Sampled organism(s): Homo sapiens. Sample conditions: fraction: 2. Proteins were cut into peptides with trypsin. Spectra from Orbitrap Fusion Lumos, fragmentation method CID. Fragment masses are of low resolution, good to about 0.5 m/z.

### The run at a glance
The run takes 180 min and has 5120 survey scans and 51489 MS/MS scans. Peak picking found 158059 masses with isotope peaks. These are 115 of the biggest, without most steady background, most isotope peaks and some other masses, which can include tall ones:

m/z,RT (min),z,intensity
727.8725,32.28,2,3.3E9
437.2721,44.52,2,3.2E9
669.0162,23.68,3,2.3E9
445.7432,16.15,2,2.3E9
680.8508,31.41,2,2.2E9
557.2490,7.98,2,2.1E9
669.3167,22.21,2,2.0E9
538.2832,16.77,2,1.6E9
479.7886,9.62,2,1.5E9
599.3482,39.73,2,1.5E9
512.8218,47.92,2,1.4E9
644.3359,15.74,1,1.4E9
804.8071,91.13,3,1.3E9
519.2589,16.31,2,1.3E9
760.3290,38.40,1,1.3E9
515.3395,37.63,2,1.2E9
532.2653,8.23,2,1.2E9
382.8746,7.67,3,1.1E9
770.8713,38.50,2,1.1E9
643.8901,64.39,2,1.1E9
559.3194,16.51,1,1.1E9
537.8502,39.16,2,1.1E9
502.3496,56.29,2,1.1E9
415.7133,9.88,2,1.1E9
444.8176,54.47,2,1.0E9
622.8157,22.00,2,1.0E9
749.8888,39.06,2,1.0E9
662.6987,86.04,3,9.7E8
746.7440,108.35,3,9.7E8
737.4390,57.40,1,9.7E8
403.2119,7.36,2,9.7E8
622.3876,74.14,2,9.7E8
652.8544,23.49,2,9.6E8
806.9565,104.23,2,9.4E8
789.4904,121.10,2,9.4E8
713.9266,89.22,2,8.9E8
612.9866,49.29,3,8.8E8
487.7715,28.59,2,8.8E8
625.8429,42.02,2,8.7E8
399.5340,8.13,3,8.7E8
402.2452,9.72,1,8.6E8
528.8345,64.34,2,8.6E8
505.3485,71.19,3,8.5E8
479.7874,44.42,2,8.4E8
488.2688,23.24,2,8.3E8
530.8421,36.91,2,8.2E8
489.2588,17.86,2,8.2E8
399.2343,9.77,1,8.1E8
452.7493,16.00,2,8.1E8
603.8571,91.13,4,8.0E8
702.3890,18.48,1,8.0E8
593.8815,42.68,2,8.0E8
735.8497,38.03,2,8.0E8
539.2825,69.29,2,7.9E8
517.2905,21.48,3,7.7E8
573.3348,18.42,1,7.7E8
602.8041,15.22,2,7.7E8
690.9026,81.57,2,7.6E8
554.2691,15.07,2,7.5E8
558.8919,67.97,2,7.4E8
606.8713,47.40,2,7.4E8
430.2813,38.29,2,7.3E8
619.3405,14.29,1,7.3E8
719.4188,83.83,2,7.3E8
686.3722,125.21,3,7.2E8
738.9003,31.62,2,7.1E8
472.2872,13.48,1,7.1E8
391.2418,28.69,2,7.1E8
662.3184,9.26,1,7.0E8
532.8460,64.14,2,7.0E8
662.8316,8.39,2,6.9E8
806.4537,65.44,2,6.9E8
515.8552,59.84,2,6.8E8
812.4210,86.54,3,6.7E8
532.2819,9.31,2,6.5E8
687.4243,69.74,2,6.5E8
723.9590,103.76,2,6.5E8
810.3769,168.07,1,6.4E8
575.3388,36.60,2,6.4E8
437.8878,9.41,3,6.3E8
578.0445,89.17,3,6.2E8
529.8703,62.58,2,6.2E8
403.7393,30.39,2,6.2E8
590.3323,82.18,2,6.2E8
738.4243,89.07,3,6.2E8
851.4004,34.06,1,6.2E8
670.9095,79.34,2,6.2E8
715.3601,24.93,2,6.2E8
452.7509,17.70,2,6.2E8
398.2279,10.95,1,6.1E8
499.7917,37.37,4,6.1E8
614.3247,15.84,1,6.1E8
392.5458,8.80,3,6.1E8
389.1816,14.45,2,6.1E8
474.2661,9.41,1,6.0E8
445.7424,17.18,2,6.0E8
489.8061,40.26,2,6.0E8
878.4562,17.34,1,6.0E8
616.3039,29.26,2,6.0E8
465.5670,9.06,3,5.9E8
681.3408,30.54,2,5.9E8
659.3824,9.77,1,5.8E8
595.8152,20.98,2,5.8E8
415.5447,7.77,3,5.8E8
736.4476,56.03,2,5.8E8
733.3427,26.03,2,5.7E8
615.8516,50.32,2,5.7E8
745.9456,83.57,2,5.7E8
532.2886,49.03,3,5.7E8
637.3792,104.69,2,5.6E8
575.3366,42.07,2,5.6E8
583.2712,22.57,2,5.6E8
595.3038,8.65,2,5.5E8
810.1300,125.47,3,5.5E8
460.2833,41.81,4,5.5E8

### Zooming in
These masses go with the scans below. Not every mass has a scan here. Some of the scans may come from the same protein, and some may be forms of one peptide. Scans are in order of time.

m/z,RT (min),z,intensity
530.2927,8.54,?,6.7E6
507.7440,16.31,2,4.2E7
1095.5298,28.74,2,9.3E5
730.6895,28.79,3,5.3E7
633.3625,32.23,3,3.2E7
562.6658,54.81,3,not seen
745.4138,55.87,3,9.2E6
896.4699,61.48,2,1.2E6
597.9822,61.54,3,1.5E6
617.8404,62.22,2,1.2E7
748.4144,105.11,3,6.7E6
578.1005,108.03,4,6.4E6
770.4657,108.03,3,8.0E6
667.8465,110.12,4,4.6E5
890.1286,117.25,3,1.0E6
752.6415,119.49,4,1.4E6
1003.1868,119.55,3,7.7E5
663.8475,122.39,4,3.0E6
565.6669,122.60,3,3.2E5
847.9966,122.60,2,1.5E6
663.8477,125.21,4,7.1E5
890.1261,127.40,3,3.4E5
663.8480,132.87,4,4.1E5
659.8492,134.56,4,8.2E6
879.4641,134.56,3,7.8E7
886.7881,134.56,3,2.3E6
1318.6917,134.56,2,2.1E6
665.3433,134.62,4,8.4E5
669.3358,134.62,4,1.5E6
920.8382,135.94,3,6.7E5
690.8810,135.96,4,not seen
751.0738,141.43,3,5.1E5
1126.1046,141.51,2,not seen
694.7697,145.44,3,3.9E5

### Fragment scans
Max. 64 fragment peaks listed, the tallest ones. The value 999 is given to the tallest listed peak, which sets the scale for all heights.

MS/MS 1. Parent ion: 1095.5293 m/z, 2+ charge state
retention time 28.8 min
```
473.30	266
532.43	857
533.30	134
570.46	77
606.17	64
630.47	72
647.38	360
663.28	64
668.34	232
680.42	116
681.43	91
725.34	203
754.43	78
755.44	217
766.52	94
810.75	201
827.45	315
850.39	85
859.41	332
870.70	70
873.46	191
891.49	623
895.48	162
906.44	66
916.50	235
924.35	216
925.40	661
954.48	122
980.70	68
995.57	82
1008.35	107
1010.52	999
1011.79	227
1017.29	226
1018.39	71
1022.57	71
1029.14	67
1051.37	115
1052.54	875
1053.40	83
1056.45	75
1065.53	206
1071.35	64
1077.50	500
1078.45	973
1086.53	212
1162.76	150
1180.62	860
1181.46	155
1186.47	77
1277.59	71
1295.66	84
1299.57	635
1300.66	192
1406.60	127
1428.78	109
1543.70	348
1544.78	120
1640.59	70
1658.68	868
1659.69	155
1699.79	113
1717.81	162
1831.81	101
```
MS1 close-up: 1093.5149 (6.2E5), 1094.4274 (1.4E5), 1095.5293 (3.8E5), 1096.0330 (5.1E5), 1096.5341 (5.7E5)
Assignment: [TMT6plex]-ENPPVEDSSDEDDK[TMT6plex]R 99%
Protein: Dolichyl-diphosphooligosaccharide--protein glycosyltransferase subunit STT3B (STT3B, Q8TCJ2)
Assigned peaks: 1010.52: b7+; 1658.68: b13+; 1180.62: y8+; 532.43: y2+; 1299.57: b10+; 891.49: y5+; 647.38: y3+; 1543.70: b12+; 859.41: y13++; 473.30: b2+; 916.50: y14++; 1086.53: parent-H2O++; 810.75: y12++; 1300.66: b10+ M+1; 873.46: y5-H2O+; 895.48: b6+; 1717.81: y13+; 1659.69: b13+ M+1; 1181.46: y8+ M+1; 533.30: y2+ M+1; 1406.60: y10-H2O+; 1544.78: b12+ M+1; 1699.79: y13-H2O+; 1428.78: b11+; 1831.81: y14+; 766.52: b5+; 850.39: y13-H2O++; 1295.66: y9+; 570.46: b3+; 630.47: y3-NH3+; 1277.59: y9-H2O+; 1640.59: b13-H2O+

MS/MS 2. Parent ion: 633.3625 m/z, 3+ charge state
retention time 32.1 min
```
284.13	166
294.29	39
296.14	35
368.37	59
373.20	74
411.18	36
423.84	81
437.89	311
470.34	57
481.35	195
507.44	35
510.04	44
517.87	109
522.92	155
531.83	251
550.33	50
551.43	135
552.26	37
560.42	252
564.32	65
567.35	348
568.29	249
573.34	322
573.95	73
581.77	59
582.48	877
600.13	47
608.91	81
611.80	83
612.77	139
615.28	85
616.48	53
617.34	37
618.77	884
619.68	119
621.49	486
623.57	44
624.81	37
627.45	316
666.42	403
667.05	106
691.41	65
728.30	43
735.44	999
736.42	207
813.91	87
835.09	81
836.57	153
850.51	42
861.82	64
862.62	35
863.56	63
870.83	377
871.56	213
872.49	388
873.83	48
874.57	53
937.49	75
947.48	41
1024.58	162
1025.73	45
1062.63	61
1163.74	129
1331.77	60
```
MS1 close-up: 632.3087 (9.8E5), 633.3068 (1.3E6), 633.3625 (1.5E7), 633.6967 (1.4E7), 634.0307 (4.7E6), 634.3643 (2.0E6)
Assignment: [TMT6plex]-K[TMT6plex]ASESTTPAPPTPR 99%
Protein: MICAL-like protein 1 (MICALL1, Q8N3F8)
Assigned peaks: 735.44: y7+; 582.48: b7++; 666.42: b9++; 567.35: y5+; 573.34: b7-H2O++; 627.45: parent-H2O+++; 437.89: b4++; 531.83: b6++; 736.42: y7+ M+1; 481.35: b5++; 284.13: y5++; 1024.58: y10+; 836.57: y8+; 1163.74: b7+; 813.91: b12++; 611.80: y12-H2O++; 937.49: y9+; 1062.63: b6+; 1331.77: b9+; 368.37: y7++; 470.34: y4+; 874.57: b4+; 550.33: y5-NH3+; 1025.73: y10+ M+1; 294.29: b1++

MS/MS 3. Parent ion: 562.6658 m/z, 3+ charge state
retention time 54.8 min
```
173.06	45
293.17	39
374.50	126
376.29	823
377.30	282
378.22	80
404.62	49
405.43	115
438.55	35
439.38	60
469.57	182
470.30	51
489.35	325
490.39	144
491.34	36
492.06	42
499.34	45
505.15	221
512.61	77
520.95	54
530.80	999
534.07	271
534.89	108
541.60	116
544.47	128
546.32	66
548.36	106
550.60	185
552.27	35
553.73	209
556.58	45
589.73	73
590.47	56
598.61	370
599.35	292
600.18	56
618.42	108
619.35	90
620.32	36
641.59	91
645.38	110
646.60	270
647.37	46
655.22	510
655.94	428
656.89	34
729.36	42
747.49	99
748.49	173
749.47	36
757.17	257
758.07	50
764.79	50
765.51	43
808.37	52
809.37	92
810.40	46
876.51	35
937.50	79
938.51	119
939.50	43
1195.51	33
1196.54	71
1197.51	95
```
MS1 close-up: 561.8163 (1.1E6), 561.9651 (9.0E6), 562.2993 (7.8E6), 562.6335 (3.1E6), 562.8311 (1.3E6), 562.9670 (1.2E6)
Assignment: [TMT6plex]-K[TMT6plex]FGFEENK[TMT6plex] 95%
Protein: Meiotic nuclear division protein 1 homolog (MND1, Q9BWT6)
Assigned peaks: 376.29: y1+; 655.94: b7++; 598.61: b6++; 377.30: y1+ M+1; 550.60: y7++; 748.49: y4+; 374.50: y4++; 938.51: b4+; 541.60: y7-H2O++; 1196.54: b6+; 439.38: y5-H2O++; 939.50: b4+ M+1; 749.47: y4+ M+1

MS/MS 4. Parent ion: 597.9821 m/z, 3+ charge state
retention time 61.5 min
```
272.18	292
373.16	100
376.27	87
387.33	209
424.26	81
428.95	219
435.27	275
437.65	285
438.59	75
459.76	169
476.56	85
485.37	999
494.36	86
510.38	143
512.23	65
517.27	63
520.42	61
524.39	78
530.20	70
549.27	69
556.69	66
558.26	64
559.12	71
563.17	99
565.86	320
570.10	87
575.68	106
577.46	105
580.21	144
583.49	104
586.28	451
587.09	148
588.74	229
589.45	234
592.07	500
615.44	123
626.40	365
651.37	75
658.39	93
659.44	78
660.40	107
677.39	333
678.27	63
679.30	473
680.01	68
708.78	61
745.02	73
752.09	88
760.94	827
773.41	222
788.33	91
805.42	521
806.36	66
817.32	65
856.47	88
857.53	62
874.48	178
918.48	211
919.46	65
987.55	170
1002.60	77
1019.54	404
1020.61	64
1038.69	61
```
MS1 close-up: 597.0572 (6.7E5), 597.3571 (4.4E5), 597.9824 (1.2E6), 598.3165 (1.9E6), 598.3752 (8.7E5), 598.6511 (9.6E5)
Assignment: [TMT6plex]-APNNFTIQNQYPR 99%
Protein: Retrotransposon-derived protein PEG10 (PEG10, Q86TG7)
Assigned peaks: 485.37: b7-H2O++; 760.94: b11++; 805.42: y6+; 592.07: parent-H2O+++; 679.30: b10++; 1019.54: y8+; 626.40: b4+; 677.39: y5+; 272.18: y2+; 437.65: b6++; 435.27: y3+; 773.41: b5+; 428.95: b6-H2O++; 918.48: y7+; 387.33: b5++; 874.48: b6+; 987.55: b7+; 459.76: y7++; 510.38: y8++; 615.44: b9++; 563.17: y4+; 752.09: b11-H2O++; 856.47: b6-H2O+; 494.36: b7++ or b3-H2O+; 549.27: b8-H2O++; 806.36: y6+ M+1; 512.23: b3+; 919.46: y7+ M+1; 558.26: b8++; 1020.61: y8+ M+1; 678.27: y5+ M+1; 857.53: b6-H2O+ M+1

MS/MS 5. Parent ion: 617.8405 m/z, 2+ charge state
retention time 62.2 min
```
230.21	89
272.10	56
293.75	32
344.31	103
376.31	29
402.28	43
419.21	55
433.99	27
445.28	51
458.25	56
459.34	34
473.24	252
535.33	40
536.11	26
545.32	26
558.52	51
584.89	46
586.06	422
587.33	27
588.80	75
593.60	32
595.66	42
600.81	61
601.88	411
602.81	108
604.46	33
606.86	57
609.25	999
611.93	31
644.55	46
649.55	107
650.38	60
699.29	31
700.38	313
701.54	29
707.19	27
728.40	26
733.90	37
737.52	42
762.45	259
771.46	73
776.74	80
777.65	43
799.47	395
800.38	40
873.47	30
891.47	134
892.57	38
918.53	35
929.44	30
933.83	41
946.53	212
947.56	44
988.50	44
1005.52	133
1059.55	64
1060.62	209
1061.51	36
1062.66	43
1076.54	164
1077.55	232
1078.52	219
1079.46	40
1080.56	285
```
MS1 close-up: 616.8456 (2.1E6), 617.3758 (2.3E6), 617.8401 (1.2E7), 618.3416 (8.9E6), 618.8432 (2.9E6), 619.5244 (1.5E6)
Assignment: [TMT6plex]-NELNVFNR 99%
Protein: Kinesin-like protein KIF21A (KIF21A, Q7Z4S6)
Assigned peaks: 609.25: parent-H2O++; 799.47: b5+; 700.38: b4+; 762.45: y6+; 473.24: b2+; 946.53: b6+; 1060.62: b7+; 891.47: y7+; 649.55: y5+; 344.31: b1+; 771.46: a5+; 650.38: y5+ M+1; 272.10: y2-NH3+; 419.21: y3-NH3+; 445.28: a2+; 947.56: b6+ M+1; 535.33: y4+; 800.38: b5+ M+1; 892.57: y7+ M+1; 1061.51: b7+ M+1; 918.53: a6+; 929.44: b6-NH3+; 873.47: y7-H2O+; 701.54: b4+ M+1

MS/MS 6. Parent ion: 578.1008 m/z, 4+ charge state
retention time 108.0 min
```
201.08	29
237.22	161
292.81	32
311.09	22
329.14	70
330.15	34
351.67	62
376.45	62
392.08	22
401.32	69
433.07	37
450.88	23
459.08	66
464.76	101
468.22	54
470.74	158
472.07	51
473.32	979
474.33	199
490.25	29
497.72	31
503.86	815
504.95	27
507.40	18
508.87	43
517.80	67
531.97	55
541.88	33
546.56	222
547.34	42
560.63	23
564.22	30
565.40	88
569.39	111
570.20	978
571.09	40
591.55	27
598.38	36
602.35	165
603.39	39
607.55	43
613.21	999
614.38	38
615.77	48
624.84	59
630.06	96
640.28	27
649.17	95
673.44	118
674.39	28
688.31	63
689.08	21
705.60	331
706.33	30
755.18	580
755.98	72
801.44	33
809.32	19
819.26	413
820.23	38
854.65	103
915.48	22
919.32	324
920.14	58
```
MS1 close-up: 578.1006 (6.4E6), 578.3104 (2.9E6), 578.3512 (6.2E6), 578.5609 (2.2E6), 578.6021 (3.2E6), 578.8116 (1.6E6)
Assignment: [TMT6plex]-K[TMT6plex]DPPWITLVQAEPK[TMT6plex] 99%
Protein: MICAL-like protein 1 (MICALL1, Q8N3F8)
Assigned peaks: 473.32: y2+; 755.18: b9++; 819.26: b10++; 705.60: b8++; 919.32: b12++; 474.33: y2+ M+1; 602.35: y3+; 237.22: y2++; 673.44: y4+; 854.65: b11++; 649.17: b7++; 603.39: y3+ M+1; 801.44: y5+

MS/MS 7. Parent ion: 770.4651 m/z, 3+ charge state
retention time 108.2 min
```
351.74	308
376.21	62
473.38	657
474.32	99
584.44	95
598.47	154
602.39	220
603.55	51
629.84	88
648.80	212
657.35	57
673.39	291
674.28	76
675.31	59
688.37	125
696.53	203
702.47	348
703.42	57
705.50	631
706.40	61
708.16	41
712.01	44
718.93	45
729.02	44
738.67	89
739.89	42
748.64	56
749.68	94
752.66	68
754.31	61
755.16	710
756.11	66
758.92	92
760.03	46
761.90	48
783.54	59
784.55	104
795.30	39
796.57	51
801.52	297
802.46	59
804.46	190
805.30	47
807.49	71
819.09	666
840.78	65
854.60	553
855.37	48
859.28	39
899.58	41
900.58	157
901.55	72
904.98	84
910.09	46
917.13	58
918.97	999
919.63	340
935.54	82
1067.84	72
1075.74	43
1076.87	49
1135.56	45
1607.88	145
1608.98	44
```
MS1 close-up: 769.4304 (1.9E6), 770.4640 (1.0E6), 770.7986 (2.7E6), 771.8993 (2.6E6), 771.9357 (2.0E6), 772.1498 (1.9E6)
Same neutral mass as scan 6, at another charge and at about the same time. The peaks in common include that scan's b9++, b10++, b11++, b12++, y2+, y3+, y4+ and y5+.
Assignment: [TMT6plex]-K[TMT6plex]DPPWITLVQAEPK[TMT6plex] 99%
Protein: MICAL-like protein 1 (MICALL1, Q8N3F8)
Assigned peaks: 918.97: b12++; 755.16: b9++; 819.09: b10++; 473.38: y2+; 705.50: b8++; 854.60: b11++; 702.47: b2+; 351.74: b2++; 801.52: y5+; 673.39: y4+; 602.39: y3+; 648.80: b7++; 696.53: b8-H2O++; 804.46: y12++; 900.58: y6+; 598.47: b6++; 1607.88: y12+; 784.55: y5-NH3+; 474.32: y2+ M+1; 584.44: y3-H2O+; 674.28: y4+ M+1; 901.55: y6+ M+1; 376.21: y1+; 802.46: y5+ M+1; 783.54: y5-H2O+; 703.42: b2+ M+1; 603.55: y3+ M+1; 910.09: b12-H2O++; 1608.98: y12+ M+1

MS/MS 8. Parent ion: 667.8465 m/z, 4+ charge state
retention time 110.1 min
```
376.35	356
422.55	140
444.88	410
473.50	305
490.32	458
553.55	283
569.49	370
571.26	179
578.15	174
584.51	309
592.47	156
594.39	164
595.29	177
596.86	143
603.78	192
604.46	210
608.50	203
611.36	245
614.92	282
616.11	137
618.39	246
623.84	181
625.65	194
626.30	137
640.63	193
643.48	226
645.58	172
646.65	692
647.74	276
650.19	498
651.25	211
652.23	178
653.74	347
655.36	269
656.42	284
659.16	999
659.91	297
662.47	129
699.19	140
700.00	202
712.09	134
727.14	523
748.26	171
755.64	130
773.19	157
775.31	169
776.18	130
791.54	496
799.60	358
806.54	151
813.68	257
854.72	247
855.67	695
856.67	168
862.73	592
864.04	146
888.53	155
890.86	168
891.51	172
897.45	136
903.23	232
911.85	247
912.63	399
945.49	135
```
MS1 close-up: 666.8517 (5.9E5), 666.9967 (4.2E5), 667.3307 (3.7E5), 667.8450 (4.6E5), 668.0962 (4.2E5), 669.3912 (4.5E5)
Assignment: [TMT6plex]-GIGM[Oxidation]GNIGPAGM[Oxidation]GMEGIGFGINK[TMT6plex] 55%; alternatively [TMT6plex]-GIGM[Oxidation]GNIGPAGMGM[Oxidation]EGIGFGINK[TMT6plex] 35%
Positional isomers that this scan does not fully resolve.
Protein: Heterogeneous nuclear ribonucleoprotein M (HNRNPM, P52272)
Assigned peaks for the first candidate: 659.16: b12++; 862.73: y15++; 490.32: y2+; 376.35: y1+; 903.23: b17++; 604.46: b4+; 775.31: b6+; 890.86: y16++; 888.53: b7+; 945.49: b8+

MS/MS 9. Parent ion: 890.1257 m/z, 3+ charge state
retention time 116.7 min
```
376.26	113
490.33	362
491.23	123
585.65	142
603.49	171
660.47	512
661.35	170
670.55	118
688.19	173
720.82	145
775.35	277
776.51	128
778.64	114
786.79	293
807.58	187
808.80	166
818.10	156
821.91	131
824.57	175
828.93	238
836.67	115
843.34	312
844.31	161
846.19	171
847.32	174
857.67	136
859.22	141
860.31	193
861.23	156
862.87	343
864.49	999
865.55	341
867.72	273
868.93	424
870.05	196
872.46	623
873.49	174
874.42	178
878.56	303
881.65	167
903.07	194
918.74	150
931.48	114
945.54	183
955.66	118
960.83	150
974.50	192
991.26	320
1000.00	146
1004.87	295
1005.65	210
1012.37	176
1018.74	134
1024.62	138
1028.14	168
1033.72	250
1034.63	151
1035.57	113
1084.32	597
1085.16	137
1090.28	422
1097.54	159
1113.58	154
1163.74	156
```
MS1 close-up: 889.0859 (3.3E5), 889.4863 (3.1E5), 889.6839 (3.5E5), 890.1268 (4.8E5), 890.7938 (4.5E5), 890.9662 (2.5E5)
Assignment: [TMT6plex]-GIGM[Oxidation]GNIGPAGM[Oxidation]GMEGIGFGINK[TMT6plex] 60%; alternatively [TMT6plex]-GIGM[Oxidation]GNIGPAGMGM[Oxidation]EGIGFGINK[TMT6plex] 25%; alternatively [TMT6plex]-GIGMGNIGPAGM[Oxidation]GM[Oxidation]EGIGFGINK[TMT6plex] 15%
Positional isomers that this scan does not fully resolve.
Protein: Heterogeneous nuclear ribonucleoprotein M (HNRNPM, P52272)
Assigned peaks for the first candidate: 864.49: y6+; 660.47: y4+; 1090.28: b21++; 490.33: y2+; 862.87: y15++; 865.55: y6+ M+1; 1004.87: y18++ or b19++; 775.35: b6+; 1033.72: b20++; 903.07: b17++; 807.58: y5+; 945.54: b8+; 603.49: y3+; 818.10: b15++; 1163.74: y9+; 1113.58: b10+; 1034.63: y8+; 776.51: b6+ M+1; 491.23: y2+ M+1; 931.48: b18++; 778.64: y13++; 376.26: y1+; 1035.57: y8+ M+1

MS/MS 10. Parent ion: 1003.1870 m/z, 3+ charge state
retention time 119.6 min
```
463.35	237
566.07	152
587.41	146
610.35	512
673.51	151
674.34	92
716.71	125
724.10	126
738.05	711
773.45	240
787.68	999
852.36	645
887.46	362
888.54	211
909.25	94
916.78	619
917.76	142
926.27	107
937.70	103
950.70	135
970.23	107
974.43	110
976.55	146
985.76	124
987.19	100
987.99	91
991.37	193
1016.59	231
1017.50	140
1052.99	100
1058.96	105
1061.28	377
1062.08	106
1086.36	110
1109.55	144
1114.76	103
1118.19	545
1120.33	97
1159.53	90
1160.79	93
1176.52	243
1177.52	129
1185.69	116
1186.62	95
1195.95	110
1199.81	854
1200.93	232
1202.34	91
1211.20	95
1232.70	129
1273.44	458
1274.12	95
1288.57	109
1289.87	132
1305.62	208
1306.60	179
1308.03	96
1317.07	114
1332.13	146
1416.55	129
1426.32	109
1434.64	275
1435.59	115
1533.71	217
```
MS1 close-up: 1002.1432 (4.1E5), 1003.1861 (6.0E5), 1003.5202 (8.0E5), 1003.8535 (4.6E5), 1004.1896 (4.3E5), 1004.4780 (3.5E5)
Assignment: [TMT6plex]-K[TMT6plex]PWFLTNEVEEC[Carbamidomethyl]ENYFSK[TMT6plex] 99%
Protein: NAD-capped RNA hydrolase NUDT12 (NUDT12, Q9BQG2)
Assigned peaks: 787.68: b9++; 1199.81: b15++; 738.05: b8++; 852.36: b10++; 916.78: b11++; 1118.19: b14++; 610.35: y3+; 1273.44: b16++; 1061.28: b13++; 887.46: y5+; 1434.64: y9+; 1176.52: y7+; 773.45: y4+; 463.35: y2+; 1016.59: y6+; 1533.71: y10+; 888.54: y5+ M+1; 1305.62: y8+; 1306.60: y8+ M+1; 566.07: b5++; 673.51: b7++; 587.41: b1+; 1017.50: y6+ M+1; 1177.52: y7+ M+1; 1435.59: y9+ M+1; 1288.57: y8-NH3+; 1211.20: y17++; 1159.53: y7-NH3+

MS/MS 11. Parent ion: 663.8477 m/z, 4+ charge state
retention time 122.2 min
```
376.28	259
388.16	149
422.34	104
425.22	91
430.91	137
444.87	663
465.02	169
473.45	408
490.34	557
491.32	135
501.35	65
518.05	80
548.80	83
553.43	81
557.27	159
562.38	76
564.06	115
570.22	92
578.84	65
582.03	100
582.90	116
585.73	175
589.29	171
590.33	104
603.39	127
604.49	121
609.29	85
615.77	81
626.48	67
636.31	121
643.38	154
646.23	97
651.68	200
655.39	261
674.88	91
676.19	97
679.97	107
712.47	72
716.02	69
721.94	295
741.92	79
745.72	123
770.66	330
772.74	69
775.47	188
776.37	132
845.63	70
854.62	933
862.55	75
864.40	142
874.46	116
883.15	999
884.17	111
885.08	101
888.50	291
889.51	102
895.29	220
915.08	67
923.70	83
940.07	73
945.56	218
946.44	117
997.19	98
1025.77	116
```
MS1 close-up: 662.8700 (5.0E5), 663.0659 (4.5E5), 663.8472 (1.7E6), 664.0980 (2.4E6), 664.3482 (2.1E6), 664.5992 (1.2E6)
Assignment: [TMT6plex]-GIGM[Oxidation]GNIGPAGMGMEGIGFGINK[TMT6plex] 99%
Protein: Heterogeneous nuclear ribonucleoprotein M (HNRNPM, P52272)
Assigned peaks: 883.15: y16++; 854.62: y15++; 444.87: b7++; 490.34: y2+; 473.45: b8++; 770.66: y13++; 888.50: b7+; 376.28: y1+; 945.56: b8+; 775.47: b6+; 585.73: b11++; 643.38: b5-H2O+ or y4-NH3+; 864.40: y6+; 491.32: y2+ M+1; 603.39: y3+; 946.44: b8+ M+1; 679.97: b13++; 889.51: b7+ M+1; 997.19: b19++; 923.70: b18++; 741.92: y12++; 845.63: y15-H2O++

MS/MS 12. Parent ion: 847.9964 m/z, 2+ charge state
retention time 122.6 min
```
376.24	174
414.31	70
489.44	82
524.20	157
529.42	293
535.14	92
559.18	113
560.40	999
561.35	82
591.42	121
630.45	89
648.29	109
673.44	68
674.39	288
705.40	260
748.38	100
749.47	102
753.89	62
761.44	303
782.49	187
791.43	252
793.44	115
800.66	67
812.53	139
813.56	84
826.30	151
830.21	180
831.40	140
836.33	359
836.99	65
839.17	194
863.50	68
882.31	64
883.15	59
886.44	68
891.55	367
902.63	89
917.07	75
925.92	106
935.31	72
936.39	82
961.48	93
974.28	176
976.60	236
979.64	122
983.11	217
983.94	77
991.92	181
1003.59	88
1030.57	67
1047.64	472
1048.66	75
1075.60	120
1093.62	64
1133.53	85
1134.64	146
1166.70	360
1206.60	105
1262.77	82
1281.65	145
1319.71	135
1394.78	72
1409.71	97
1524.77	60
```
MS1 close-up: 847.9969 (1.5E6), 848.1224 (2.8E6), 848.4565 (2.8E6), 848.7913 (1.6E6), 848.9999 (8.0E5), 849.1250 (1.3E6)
Assignment: [TMT6plex]-AIDYTWNLLK[TMT6plex] 99%
Protein: Tyrosine-protein phosphatase non-receptor type 12 (PTPN12, Q05209)
Assigned peaks: 1166.70: y7+; 529.42: b3+; 674.39: b4-H2O+; 839.17: parent-H2O++; 376.24: y1+; 1281.65: y8+; 1319.71: b9+; 979.64: b6+; 1075.60: b7-H2O+; 793.44: b5+; 1206.60: b8+; 961.48: b6-H2O+; 902.63: y5+; 1003.59: y6+; 489.44: y2+; 1394.78: y9+; 414.31: b2+; 1093.62: b7+

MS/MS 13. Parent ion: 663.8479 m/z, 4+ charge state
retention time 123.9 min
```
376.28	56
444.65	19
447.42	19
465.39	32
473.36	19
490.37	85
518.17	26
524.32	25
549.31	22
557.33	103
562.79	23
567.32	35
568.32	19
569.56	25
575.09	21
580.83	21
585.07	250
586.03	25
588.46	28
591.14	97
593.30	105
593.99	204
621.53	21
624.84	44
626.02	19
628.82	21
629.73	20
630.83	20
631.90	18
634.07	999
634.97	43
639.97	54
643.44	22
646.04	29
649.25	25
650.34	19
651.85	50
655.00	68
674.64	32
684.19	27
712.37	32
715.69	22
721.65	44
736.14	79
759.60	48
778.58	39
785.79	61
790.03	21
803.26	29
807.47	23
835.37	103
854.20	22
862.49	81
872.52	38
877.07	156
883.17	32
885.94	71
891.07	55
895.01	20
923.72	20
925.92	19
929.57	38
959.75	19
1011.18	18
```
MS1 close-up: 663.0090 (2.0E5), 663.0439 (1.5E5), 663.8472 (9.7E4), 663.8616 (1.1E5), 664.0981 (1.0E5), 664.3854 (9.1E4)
Assignment: [TMT6plex]-GIGMGNIGPAGMGM[Oxidation]EGIGFGINK[TMT6plex] 65%; alternatively [TMT6plex]-GIGMGNIGPAGM[Oxidation]GMEGIGFGINK[TMT6plex] 25%
Positional isomers that this scan does not fully resolve.
Protein: Heterogeneous nuclear ribonucleoprotein M (HNRNPM, P52272)
Assigned peaks for the first candidate: 634.07: b12-H2O++; 490.37: y2+; 862.49: y15++; 376.28: y1+; 891.07: y16++; 778.58: y13++; 872.52: b7+; 929.57: b8+; 588.46: b4+; 807.47: y5+; 895.01: b17++

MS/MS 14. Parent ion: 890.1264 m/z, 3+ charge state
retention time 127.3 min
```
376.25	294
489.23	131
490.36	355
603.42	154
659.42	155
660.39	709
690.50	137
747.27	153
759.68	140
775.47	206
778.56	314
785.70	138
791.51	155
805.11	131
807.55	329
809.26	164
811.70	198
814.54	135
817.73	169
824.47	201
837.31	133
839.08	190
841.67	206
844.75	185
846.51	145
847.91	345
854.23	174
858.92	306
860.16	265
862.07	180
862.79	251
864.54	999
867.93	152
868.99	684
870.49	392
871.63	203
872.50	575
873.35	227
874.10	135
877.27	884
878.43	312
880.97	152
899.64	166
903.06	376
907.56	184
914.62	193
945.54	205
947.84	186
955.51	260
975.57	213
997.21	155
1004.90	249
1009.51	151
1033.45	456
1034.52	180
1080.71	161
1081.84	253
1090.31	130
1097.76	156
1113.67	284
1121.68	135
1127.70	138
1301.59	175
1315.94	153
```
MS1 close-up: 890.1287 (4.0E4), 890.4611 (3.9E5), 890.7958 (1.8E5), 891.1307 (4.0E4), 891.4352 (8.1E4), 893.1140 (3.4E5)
Against scan 11, the neutral mass is about 16.00 Da heavier. The peaks in common include scan 11's y1+, y2+, y3+ and y6+. Moved by the same mass, divided by the ion's charge: scan 11's b19++ to 1004.90.
Assignment: [TMT6plex]-GIGMGNIGPAGM[Oxidation]GM[Oxidation]EGIGFGINK[TMT6plex] 90%; alternatively [TMT6plex]-GIGM[Oxidation]GNIGPAGM[Oxidation]GMEGIGFGINK[TMT6plex] 5%
Positional isomers that this scan does not fully resolve.
Protein: Heterogeneous nuclear ribonucleoprotein M (HNRNPM, P52272)
Assigned peaks for the first candidate: 864.54: y6+; 660.39: y4+; 872.50: b7+; 1033.45: b20++; 870.49: y15++; 903.06: b17++; 490.36: y2+; 807.55: y5+; 376.25: y1+; 955.51: y17++; 1004.90: b19++; 873.35: b7+ M+1; 1301.59: b12+; 1097.76: b10+ or y20-H2O++; 603.42: y3+; 1009.51: b9-NH3+; 846.51: b16++ or y6-H2O+; 1090.31: b21++

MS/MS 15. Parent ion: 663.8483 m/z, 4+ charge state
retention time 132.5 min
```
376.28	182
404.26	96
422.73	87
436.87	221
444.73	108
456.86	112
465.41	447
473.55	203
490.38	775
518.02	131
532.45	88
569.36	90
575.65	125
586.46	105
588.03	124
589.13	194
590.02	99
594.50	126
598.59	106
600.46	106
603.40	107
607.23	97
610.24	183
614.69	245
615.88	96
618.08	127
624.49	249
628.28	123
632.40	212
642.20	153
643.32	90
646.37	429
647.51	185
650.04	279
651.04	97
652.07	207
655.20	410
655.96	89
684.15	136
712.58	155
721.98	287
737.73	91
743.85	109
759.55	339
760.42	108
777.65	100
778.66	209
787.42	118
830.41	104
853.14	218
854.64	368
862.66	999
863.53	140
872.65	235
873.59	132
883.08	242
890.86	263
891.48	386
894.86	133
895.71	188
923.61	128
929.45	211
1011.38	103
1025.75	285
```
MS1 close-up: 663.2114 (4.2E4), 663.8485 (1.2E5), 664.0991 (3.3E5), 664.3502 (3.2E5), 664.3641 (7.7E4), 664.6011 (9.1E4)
The same precursor as scan 11, but 10 min later. A modification may sit on another residue here, which would move the fragments between the two sites. Recurring here: scan 11's b18++, y1+, y2+ and y3+.
Assignment: [TMT6plex]-GIGMGNIGPAGMGM[Oxidation]EGIGFGINK[TMT6plex] 65%; alternatively [TMT6plex]-GIGMGNIGPAGM[Oxidation]GMEGIGFGINK[TMT6plex] 30%
Positional isomers that this scan does not fully resolve.
Protein: Heterogeneous nuclear ribonucleoprotein M (HNRNPM, P52272)
Assigned peaks for the first candidate: 862.66: y15++; 490.38: y2+; 465.41: b8++; 854.64: b7-H2O+; 759.55: b6+; 1025.75: b20++; 872.65: b7+; 929.45: b8+; 778.66: y13++; 376.28: y1+; 873.59: b7+ M+1; 923.61: b18++; 760.42: b6+ M+1; 603.40: y3+

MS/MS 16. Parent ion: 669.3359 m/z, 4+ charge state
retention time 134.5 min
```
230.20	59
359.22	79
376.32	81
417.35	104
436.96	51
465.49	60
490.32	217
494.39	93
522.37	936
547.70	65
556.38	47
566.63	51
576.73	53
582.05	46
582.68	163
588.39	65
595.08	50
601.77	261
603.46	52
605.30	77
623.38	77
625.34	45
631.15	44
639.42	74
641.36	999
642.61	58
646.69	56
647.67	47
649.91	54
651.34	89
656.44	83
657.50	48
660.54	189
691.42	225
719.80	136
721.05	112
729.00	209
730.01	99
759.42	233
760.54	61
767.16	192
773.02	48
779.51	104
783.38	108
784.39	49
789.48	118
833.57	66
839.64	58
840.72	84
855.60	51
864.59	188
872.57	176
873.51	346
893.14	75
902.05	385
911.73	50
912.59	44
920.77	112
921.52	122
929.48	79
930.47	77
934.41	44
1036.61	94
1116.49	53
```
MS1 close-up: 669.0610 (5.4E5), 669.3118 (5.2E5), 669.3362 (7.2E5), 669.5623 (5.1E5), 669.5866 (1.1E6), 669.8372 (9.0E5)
Against scan 14, this peptide measures about 5.96 Da heavier. The peaks in common include scan 14's b7+, y1+, y2+, y3+, y4+ and y6+. Moved by the same mass, divided by the ion's charge: that scan's b20++ to 1036.61, y15++ to 873.51.
Assignment: [TMT6plex]-GIGMGNIGPAGMGMEGIGFGINK[TMT6plex] and a calcium ion in place of two protons (+37.947 Da), position not fixed by the fragments 90%
Protein: Heterogeneous nuclear ribonucleoprotein M (HNRNPM, P52272)
Assigned peaks: 902.05: y16++; 873.51: y15++; 759.42: b6+; 490.32: y2+; 660.54: y4+; 864.59: y6+; 872.57: b7+; 789.48: y13++; 1036.61: b20++; 840.72: b16-H2O++; 376.32: y1+; 929.48: b8+; 588.39: b4+; 760.54: b6+ M+1; 603.46: y3+; 855.60: b7-NH3+

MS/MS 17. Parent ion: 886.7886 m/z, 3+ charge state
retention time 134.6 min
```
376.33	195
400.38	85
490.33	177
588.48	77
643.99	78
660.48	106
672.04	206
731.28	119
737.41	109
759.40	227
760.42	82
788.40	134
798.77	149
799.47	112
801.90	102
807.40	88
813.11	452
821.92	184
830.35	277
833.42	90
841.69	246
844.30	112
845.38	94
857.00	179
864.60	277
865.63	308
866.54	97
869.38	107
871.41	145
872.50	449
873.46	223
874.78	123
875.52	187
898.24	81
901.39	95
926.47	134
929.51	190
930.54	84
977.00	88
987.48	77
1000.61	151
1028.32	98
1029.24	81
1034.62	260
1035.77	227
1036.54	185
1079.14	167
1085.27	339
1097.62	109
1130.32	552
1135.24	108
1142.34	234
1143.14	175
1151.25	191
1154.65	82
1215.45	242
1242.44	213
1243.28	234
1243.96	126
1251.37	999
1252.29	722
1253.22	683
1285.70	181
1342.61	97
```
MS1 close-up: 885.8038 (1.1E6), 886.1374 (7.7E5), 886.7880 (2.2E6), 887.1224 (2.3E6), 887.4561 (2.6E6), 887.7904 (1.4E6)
Compared with scan 11, the neutral mass is about 5.98 Da heavier. Recurring here: that scan's y1+, y2+ and y6+. Moved by the same mass, divided by the ion's charge: that scan's b18++ to 926.47.
Assignment: [TMT6plex]-GIGMGNIGPAGMGMEGIGFGINK[TMT6plex] + a sodium ion in place of a proton (+21.982 Da) (site open) 90%
Protein: Heterogeneous nuclear ribonucleoprotein M (HNRNPM, P52272)
Assigned peaks: 1130.32: y21++; 813.11: b15++; 872.50: b7+; 1085.27: b21++; 865.63: y15++; 864.60: y6+; 1034.62: y8+; 841.69: b16++; 1142.34: b22++; 759.40: b6+; 873.46: b7+ M+1; 672.04: b13++; 376.33: y1+; 929.51: b8+; 1285.70: b12+; 490.33: y2+; 926.47: b18++; 1097.62: b10+; 737.41: b14++; 660.48: y4+; 1342.61: b13+; 807.40: y5+; 400.38: b2+; 930.54: b8+ M+1; 1154.65: b11+; 760.42: b6+ M+1; 898.24: b17++; 588.48: b4+

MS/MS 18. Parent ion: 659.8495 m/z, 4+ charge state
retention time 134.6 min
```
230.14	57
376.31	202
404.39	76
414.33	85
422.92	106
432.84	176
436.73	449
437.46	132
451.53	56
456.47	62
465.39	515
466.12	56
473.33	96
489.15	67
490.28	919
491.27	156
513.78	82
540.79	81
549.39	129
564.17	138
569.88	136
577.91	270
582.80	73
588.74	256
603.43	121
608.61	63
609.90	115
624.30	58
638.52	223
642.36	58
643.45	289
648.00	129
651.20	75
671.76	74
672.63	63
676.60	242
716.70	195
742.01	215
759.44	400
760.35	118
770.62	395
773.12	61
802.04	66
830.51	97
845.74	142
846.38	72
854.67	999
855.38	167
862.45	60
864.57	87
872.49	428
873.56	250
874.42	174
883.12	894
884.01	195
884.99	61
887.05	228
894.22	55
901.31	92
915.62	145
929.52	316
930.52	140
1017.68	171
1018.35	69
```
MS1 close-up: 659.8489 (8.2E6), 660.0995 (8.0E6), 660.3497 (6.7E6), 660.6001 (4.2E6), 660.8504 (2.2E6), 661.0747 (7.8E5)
Against scan 11, this peptide measures about 15.99 Da lighter. Recurring here: scan 11's y1+, y2+, y3+, y6+, y12++, y13++, y15++ and y16++. Shifted by that mass, divided by the ion's charge: that scan's b6+ to 759.44, b7+ to 872.49, b7++ to 436.73, b8+ to 929.52, b8++ to 465.39.
Assignment: [TMT6plex]-GIGMGNIGPAGMGMEGIGFGINK[TMT6plex] 99%
Protein: Heterogeneous nuclear ribonucleoprotein M (HNRNPM, P52272)
Assigned peaks: 854.67: y15++; 490.28: y2+; 883.12: y16++; 465.39: b8++; 436.73: b7++; 872.49: b7+; 759.44: b6+; 770.62: y13++; 929.52: b8+; 643.45: b12++ or y4-NH3+; 577.91: b11++; 873.56: b7+ M+1; 676.60: y11++; 887.05: b17++; 742.01: y12++; 376.31: y1+; 432.84: y6++; 1017.68: b20++ or y8-NH3+; 491.27: y2+ M+1; 915.62: b18++; 930.52: b8+ M+1; 648.00: y10++; 603.43: y3+; 760.35: b6+ M+1; 830.51: b16++; 473.33: y2-NH3+; 864.57: y6+; 404.39: y5++; 802.04: b15++; 642.36: y4-H2O+

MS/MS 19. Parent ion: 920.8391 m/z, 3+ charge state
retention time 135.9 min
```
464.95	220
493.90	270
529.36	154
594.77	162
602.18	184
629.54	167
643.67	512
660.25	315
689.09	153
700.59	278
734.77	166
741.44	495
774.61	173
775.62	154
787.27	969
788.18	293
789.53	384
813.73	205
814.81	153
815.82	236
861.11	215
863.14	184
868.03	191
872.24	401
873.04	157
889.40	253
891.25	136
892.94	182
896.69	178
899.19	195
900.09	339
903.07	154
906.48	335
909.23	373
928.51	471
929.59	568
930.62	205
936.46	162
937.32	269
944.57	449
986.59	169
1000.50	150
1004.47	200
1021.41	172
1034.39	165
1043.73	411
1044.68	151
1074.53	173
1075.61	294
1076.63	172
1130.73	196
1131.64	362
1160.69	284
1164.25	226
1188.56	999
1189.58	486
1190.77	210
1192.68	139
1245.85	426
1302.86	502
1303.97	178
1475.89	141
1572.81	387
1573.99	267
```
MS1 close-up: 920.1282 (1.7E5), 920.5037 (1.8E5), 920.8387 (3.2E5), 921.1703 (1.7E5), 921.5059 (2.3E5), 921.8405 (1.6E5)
Assignment: [TMT6plex]-EATEEQSALPTLMSVMLAK[TMT6plex]PR 99%
Protein: Serine/threonine-protein kinase tousled-like 2 (TLK2, Q86UE8)
Assigned peaks: 1188.56: b9+; 787.27: y12++; 643.67: b10++; 741.44: b12-H2O++; 1189.58: b9+ M+1; 944.57: y6+; 1043.73: y7+; 1572.81: y12+; 789.53: b5+; 909.23: b15++; 900.09: b15-H2O++; 660.25: b4+; 1075.61: b8+; 700.59: y4+; 1573.99: y12+ M+1; 815.82: b13++; 813.73: y5+; 1004.47: b7+; 1130.73: y8+; 1076.63: b8+ M+1; 986.59: y16++ or b7-H2O+; 629.54: y3+; 1044.68: y7+ M+1; 1475.89: y11+

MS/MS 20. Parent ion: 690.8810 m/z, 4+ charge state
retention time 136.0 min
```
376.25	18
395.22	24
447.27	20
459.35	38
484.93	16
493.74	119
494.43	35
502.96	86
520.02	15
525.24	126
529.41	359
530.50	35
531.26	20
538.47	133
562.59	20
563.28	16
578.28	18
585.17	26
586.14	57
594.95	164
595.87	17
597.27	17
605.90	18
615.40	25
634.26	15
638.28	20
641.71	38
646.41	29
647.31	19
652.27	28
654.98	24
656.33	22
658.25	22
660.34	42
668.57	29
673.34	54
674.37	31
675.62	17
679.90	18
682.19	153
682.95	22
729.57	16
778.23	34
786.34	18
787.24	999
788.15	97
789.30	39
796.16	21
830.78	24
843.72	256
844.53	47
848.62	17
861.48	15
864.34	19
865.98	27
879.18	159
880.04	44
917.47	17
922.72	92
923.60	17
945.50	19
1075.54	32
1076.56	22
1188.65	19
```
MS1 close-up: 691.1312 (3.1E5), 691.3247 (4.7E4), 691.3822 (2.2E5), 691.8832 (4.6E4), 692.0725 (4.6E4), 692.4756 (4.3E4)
Same neutral mass as scan 19, in a different charge state and at about the same time. The peaks in common include that scan's b4+, b8+ and y12++.
Assignment: [TMT6plex]-EATEEQSALPTLMSVMLAK[TMT6plex]PR 90%
Protein: Serine/threonine-protein kinase tousled-like 2 (TLK2, Q86UE8)
Assigned peaks: 787.24: y12++; 529.41: b8-H2O++; 843.72: y13++; 594.95: b9++; 879.18: y14++; 538.47: b8++; 525.24: y12+++; 922.72: y15++; 502.96: b7++; 660.34: b4+; 1075.54: b8+; 1076.56: b8+ M+1

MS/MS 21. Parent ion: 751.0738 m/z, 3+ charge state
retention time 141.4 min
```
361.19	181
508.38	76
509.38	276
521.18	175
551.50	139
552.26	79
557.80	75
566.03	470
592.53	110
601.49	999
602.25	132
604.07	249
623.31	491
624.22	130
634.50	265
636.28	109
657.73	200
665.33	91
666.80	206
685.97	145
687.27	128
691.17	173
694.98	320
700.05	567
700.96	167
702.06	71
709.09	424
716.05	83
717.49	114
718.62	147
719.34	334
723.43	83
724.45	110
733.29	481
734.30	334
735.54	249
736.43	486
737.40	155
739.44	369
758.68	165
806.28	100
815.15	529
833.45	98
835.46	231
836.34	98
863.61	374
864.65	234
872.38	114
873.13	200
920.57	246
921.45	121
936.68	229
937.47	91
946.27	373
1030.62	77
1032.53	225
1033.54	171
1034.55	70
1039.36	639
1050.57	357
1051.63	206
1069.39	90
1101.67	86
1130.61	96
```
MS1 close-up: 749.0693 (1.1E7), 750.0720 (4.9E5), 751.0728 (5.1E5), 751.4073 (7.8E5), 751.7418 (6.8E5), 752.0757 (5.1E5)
Assignment: [TMT6plex]-AYVATQGPLANTVIDFWR 99%
Protein: Tyrosine-protein phosphatase non-receptor type 12 (PTPN12, Q05209)
Assigned peaks: 601.49: b10++; 1039.36: b17++; 700.05: b12-H2O++; 815.15: b14++; 623.31: y4+; 736.43: y5+; 566.03: b9++; 709.09: b12++; 863.61: b6+ or b15-H2O++; 946.27: b16++; 1050.57: y8+; 694.98: y12++; 634.50: b4+; 920.57: b7+; 835.46: y6+; 936.68: y7+; 1051.63: y8+ M+1; 361.19: y2+; 758.68: b13++; 737.40: y5+ M+1; 624.22: y4+ M+1; 921.45: b7+ M+1; 717.49: b5-H2O+; 592.53: b10-H2O++; 836.34: y6+ M+1; 1130.61: b9+; 508.38: y3+

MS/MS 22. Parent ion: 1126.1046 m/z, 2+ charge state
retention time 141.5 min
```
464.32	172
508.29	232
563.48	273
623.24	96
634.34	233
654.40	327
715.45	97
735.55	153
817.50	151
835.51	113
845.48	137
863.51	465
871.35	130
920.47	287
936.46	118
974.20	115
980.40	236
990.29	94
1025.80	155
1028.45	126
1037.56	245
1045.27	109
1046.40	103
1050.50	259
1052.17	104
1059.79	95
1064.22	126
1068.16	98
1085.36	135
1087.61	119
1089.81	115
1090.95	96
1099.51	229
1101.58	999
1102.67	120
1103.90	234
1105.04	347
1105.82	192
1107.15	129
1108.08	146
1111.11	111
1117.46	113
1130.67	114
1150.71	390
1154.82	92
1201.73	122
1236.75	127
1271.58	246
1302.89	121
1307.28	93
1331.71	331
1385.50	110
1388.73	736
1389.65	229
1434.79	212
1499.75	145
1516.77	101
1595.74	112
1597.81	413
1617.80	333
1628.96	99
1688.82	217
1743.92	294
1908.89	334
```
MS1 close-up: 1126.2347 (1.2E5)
The same neutral mass as scan 21, in a different charge state and at about the same time. Recurring here: scan 21's b4+, b7+, b9+, y3+, y4+, y7+ and y8+.
Assignment: [TMT6plex]-AYVATQGPLANTVIDFWR 99%
Protein: Tyrosine-protein phosphatase non-receptor type 12 (PTPN12, Q05209)
Assigned peaks: 1388.73: y12+; 863.51: b6+; 1617.80: y14+; 1331.71: y11+; 1743.92: b15+; 920.47: b7+; 1050.50: y8+; 634.34: b4+; 508.29: y3+; 1389.65: y12+ M+1; 1688.82: y15+; 464.32: b2+; 817.50: y6-H2O+; 1499.75: y13-NH3+; 845.48: b6-H2O+; 1201.73: b10+; 936.46: y7+; 1130.67: b9+; 835.51: y6+ or a6+; 1516.77: y13+; 1628.96: b14+; 623.24: y4+

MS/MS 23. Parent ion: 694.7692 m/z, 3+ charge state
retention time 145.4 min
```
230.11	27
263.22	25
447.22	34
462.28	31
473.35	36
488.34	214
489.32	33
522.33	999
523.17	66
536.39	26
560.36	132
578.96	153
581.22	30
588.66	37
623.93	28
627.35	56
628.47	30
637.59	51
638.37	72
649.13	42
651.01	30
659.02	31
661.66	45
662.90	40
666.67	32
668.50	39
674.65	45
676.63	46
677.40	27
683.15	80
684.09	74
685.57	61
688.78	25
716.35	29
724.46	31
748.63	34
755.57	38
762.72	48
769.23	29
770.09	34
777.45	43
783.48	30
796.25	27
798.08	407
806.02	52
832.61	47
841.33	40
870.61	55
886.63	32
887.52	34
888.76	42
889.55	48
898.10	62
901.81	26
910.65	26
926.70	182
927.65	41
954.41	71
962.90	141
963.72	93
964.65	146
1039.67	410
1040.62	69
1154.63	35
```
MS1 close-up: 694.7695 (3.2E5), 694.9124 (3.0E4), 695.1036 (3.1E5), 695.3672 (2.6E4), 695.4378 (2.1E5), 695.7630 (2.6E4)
Assignment: [TMT6plex]-IEK[TMT6plex]VDLPLIDSLIR 99%
Protein: Protein SAAL1 (SAAL1, Q96ER3)
Assigned peaks: 522.33: b5++; 1039.67: y9+; 798.08: b10++; 488.34: y4+; 926.70: y8+; 578.96: b6++; 1040.62: y9+ M+1; 898.10: b12++; 870.61: y13++; 806.02: y12++; 927.65: y8+ M+1; 1154.63: y10+; 489.32: y4+ M+1; 716.35: y6+; 910.65: b4-H2O+

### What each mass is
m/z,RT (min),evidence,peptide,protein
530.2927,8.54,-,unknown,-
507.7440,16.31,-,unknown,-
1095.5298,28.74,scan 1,[TMT6plex]-ENPPVEDSSDEDDK[TMT6plex]R,STT3B
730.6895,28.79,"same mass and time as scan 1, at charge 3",[TMT6plex]-ENPPVEDSSDEDDK[TMT6plex]R,STT3B
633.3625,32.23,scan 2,[TMT6plex]-K[TMT6plex]ASESTTPAPPTPR,MICALL1
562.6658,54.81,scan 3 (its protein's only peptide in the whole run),[TMT6plex]-K[TMT6plex]FGFEENK[TMT6plex],MND1 (rests on one peptide)
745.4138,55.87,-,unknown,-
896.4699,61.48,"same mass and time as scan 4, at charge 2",[TMT6plex]-APNNFTIQNQYPR,PEG10
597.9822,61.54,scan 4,[TMT6plex]-APNNFTIQNQYPR,PEG10
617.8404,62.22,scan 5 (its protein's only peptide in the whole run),[TMT6plex]-NELNVFNR,KIF21A (rests on one peptide)
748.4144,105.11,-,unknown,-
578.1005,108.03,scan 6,[TMT6plex]-K[TMT6plex]DPPWITLVQAEPK[TMT6plex],MICALL1
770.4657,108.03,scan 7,[TMT6plex]-K[TMT6plex]DPPWITLVQAEPK[TMT6plex],MICALL1
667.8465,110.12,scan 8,[TMT6plex]-GIGM[Oxidation]GNIGPAGM[Oxidation]GMEGIGFGINK[TMT6plex] (site uncertain),HNRNPM
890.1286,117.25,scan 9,[TMT6plex]-GIGM[Oxidation]GNIGPAGM[Oxidation]GMEGIGFGINK[TMT6plex] (site uncertain),HNRNPM
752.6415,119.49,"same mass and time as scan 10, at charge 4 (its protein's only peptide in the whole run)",[TMT6plex]-K[TMT6plex]PWFLTNEVEEC[Carbamidomethyl]ENYFSK[TMT6plex],NUDT12 (rests on one peptide)
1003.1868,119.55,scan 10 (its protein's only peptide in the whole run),[TMT6plex]-K[TMT6plex]PWFLTNEVEEC[Carbamidomethyl]ENYFSK[TMT6plex],NUDT12 (rests on one peptide)
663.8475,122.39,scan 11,[TMT6plex]-GIGM[Oxidation]GNIGPAGMGMEGIGFGINK[TMT6plex],HNRNPM
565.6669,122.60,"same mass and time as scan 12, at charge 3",[TMT6plex]-AIDYTWNLLK[TMT6plex],PTPN12
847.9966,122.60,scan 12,[TMT6plex]-AIDYTWNLLK[TMT6plex],PTPN12
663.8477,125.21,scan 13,[TMT6plex]-GIGMGNIGPAGMGM[Oxidation]EGIGFGINK[TMT6plex] (site uncertain),HNRNPM
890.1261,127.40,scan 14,[TMT6plex]-GIGMGNIGPAGM[Oxidation]GM[Oxidation]EGIGFGINK[TMT6plex] (site uncertain),HNRNPM
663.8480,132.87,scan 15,[TMT6plex]-GIGMGNIGPAGMGM[Oxidation]EGIGFGINK[TMT6plex] (site uncertain),HNRNPM
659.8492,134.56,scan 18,[TMT6plex]-GIGMGNIGPAGMGMEGIGFGINK[TMT6plex],HNRNPM
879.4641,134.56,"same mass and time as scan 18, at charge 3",[TMT6plex]-GIGMGNIGPAGMGMEGIGFGINK[TMT6plex],HNRNPM
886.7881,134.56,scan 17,"[TMT6plex]-GIGMGNIGPAGMGMEGIGFGINK[TMT6plex], carrying a sodium ion in place of a proton (+21.982 Da) at an undetermined site",HNRNPM
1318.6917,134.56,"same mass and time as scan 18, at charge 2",[TMT6plex]-GIGMGNIGPAGMGMEGIGFGINK[TMT6plex],HNRNPM
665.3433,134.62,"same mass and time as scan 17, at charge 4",[TMT6plex]-GIGMGNIGPAGMGMEGIGFGINK[TMT6plex] with a sodium ion in place of a proton (+21.982 Da); the site is not settled,HNRNPM
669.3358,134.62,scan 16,[TMT6plex]-GIGMGNIGPAGMGMEGIGFGINK[TMT6plex] with a calcium ion in place of two protons (+37.947 Da); the site is not settled,HNRNPM
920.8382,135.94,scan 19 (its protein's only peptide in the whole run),[TMT6plex]-EATEEQSALPTLMSVMLAK[TMT6plex]PR,TLK2 (rests on one peptide)
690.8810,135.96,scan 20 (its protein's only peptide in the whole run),[TMT6plex]-EATEEQSALPTLMSVMLAK[TMT6plex]PR,TLK2 (rests on one peptide)
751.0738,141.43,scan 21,[TMT6plex]-AYVATQGPLANTVIDFWR,PTPN12
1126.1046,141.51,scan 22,[TMT6plex]-AYVATQGPLANTVIDFWR,PTPN12
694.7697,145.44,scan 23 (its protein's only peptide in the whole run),[TMT6plex]-IEK[TMT6plex]VDLPLIDSLIR,SAAL1 (rests on one peptide)

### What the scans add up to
- Scans 2, 6 and 7: 2 peptides of MICAL-like protein 1 (MICALL1, Q8N3F8). These scans cover residues 307-320 and 367-380 of its 863 residues.
- Scans 12, 21 and 22: 2 peptides of Tyrosine-protein phosphatase non-receptor type 12 (PTPN12, Q05209). These scans cover residues 102-119 and 243-252 of its 780 residues.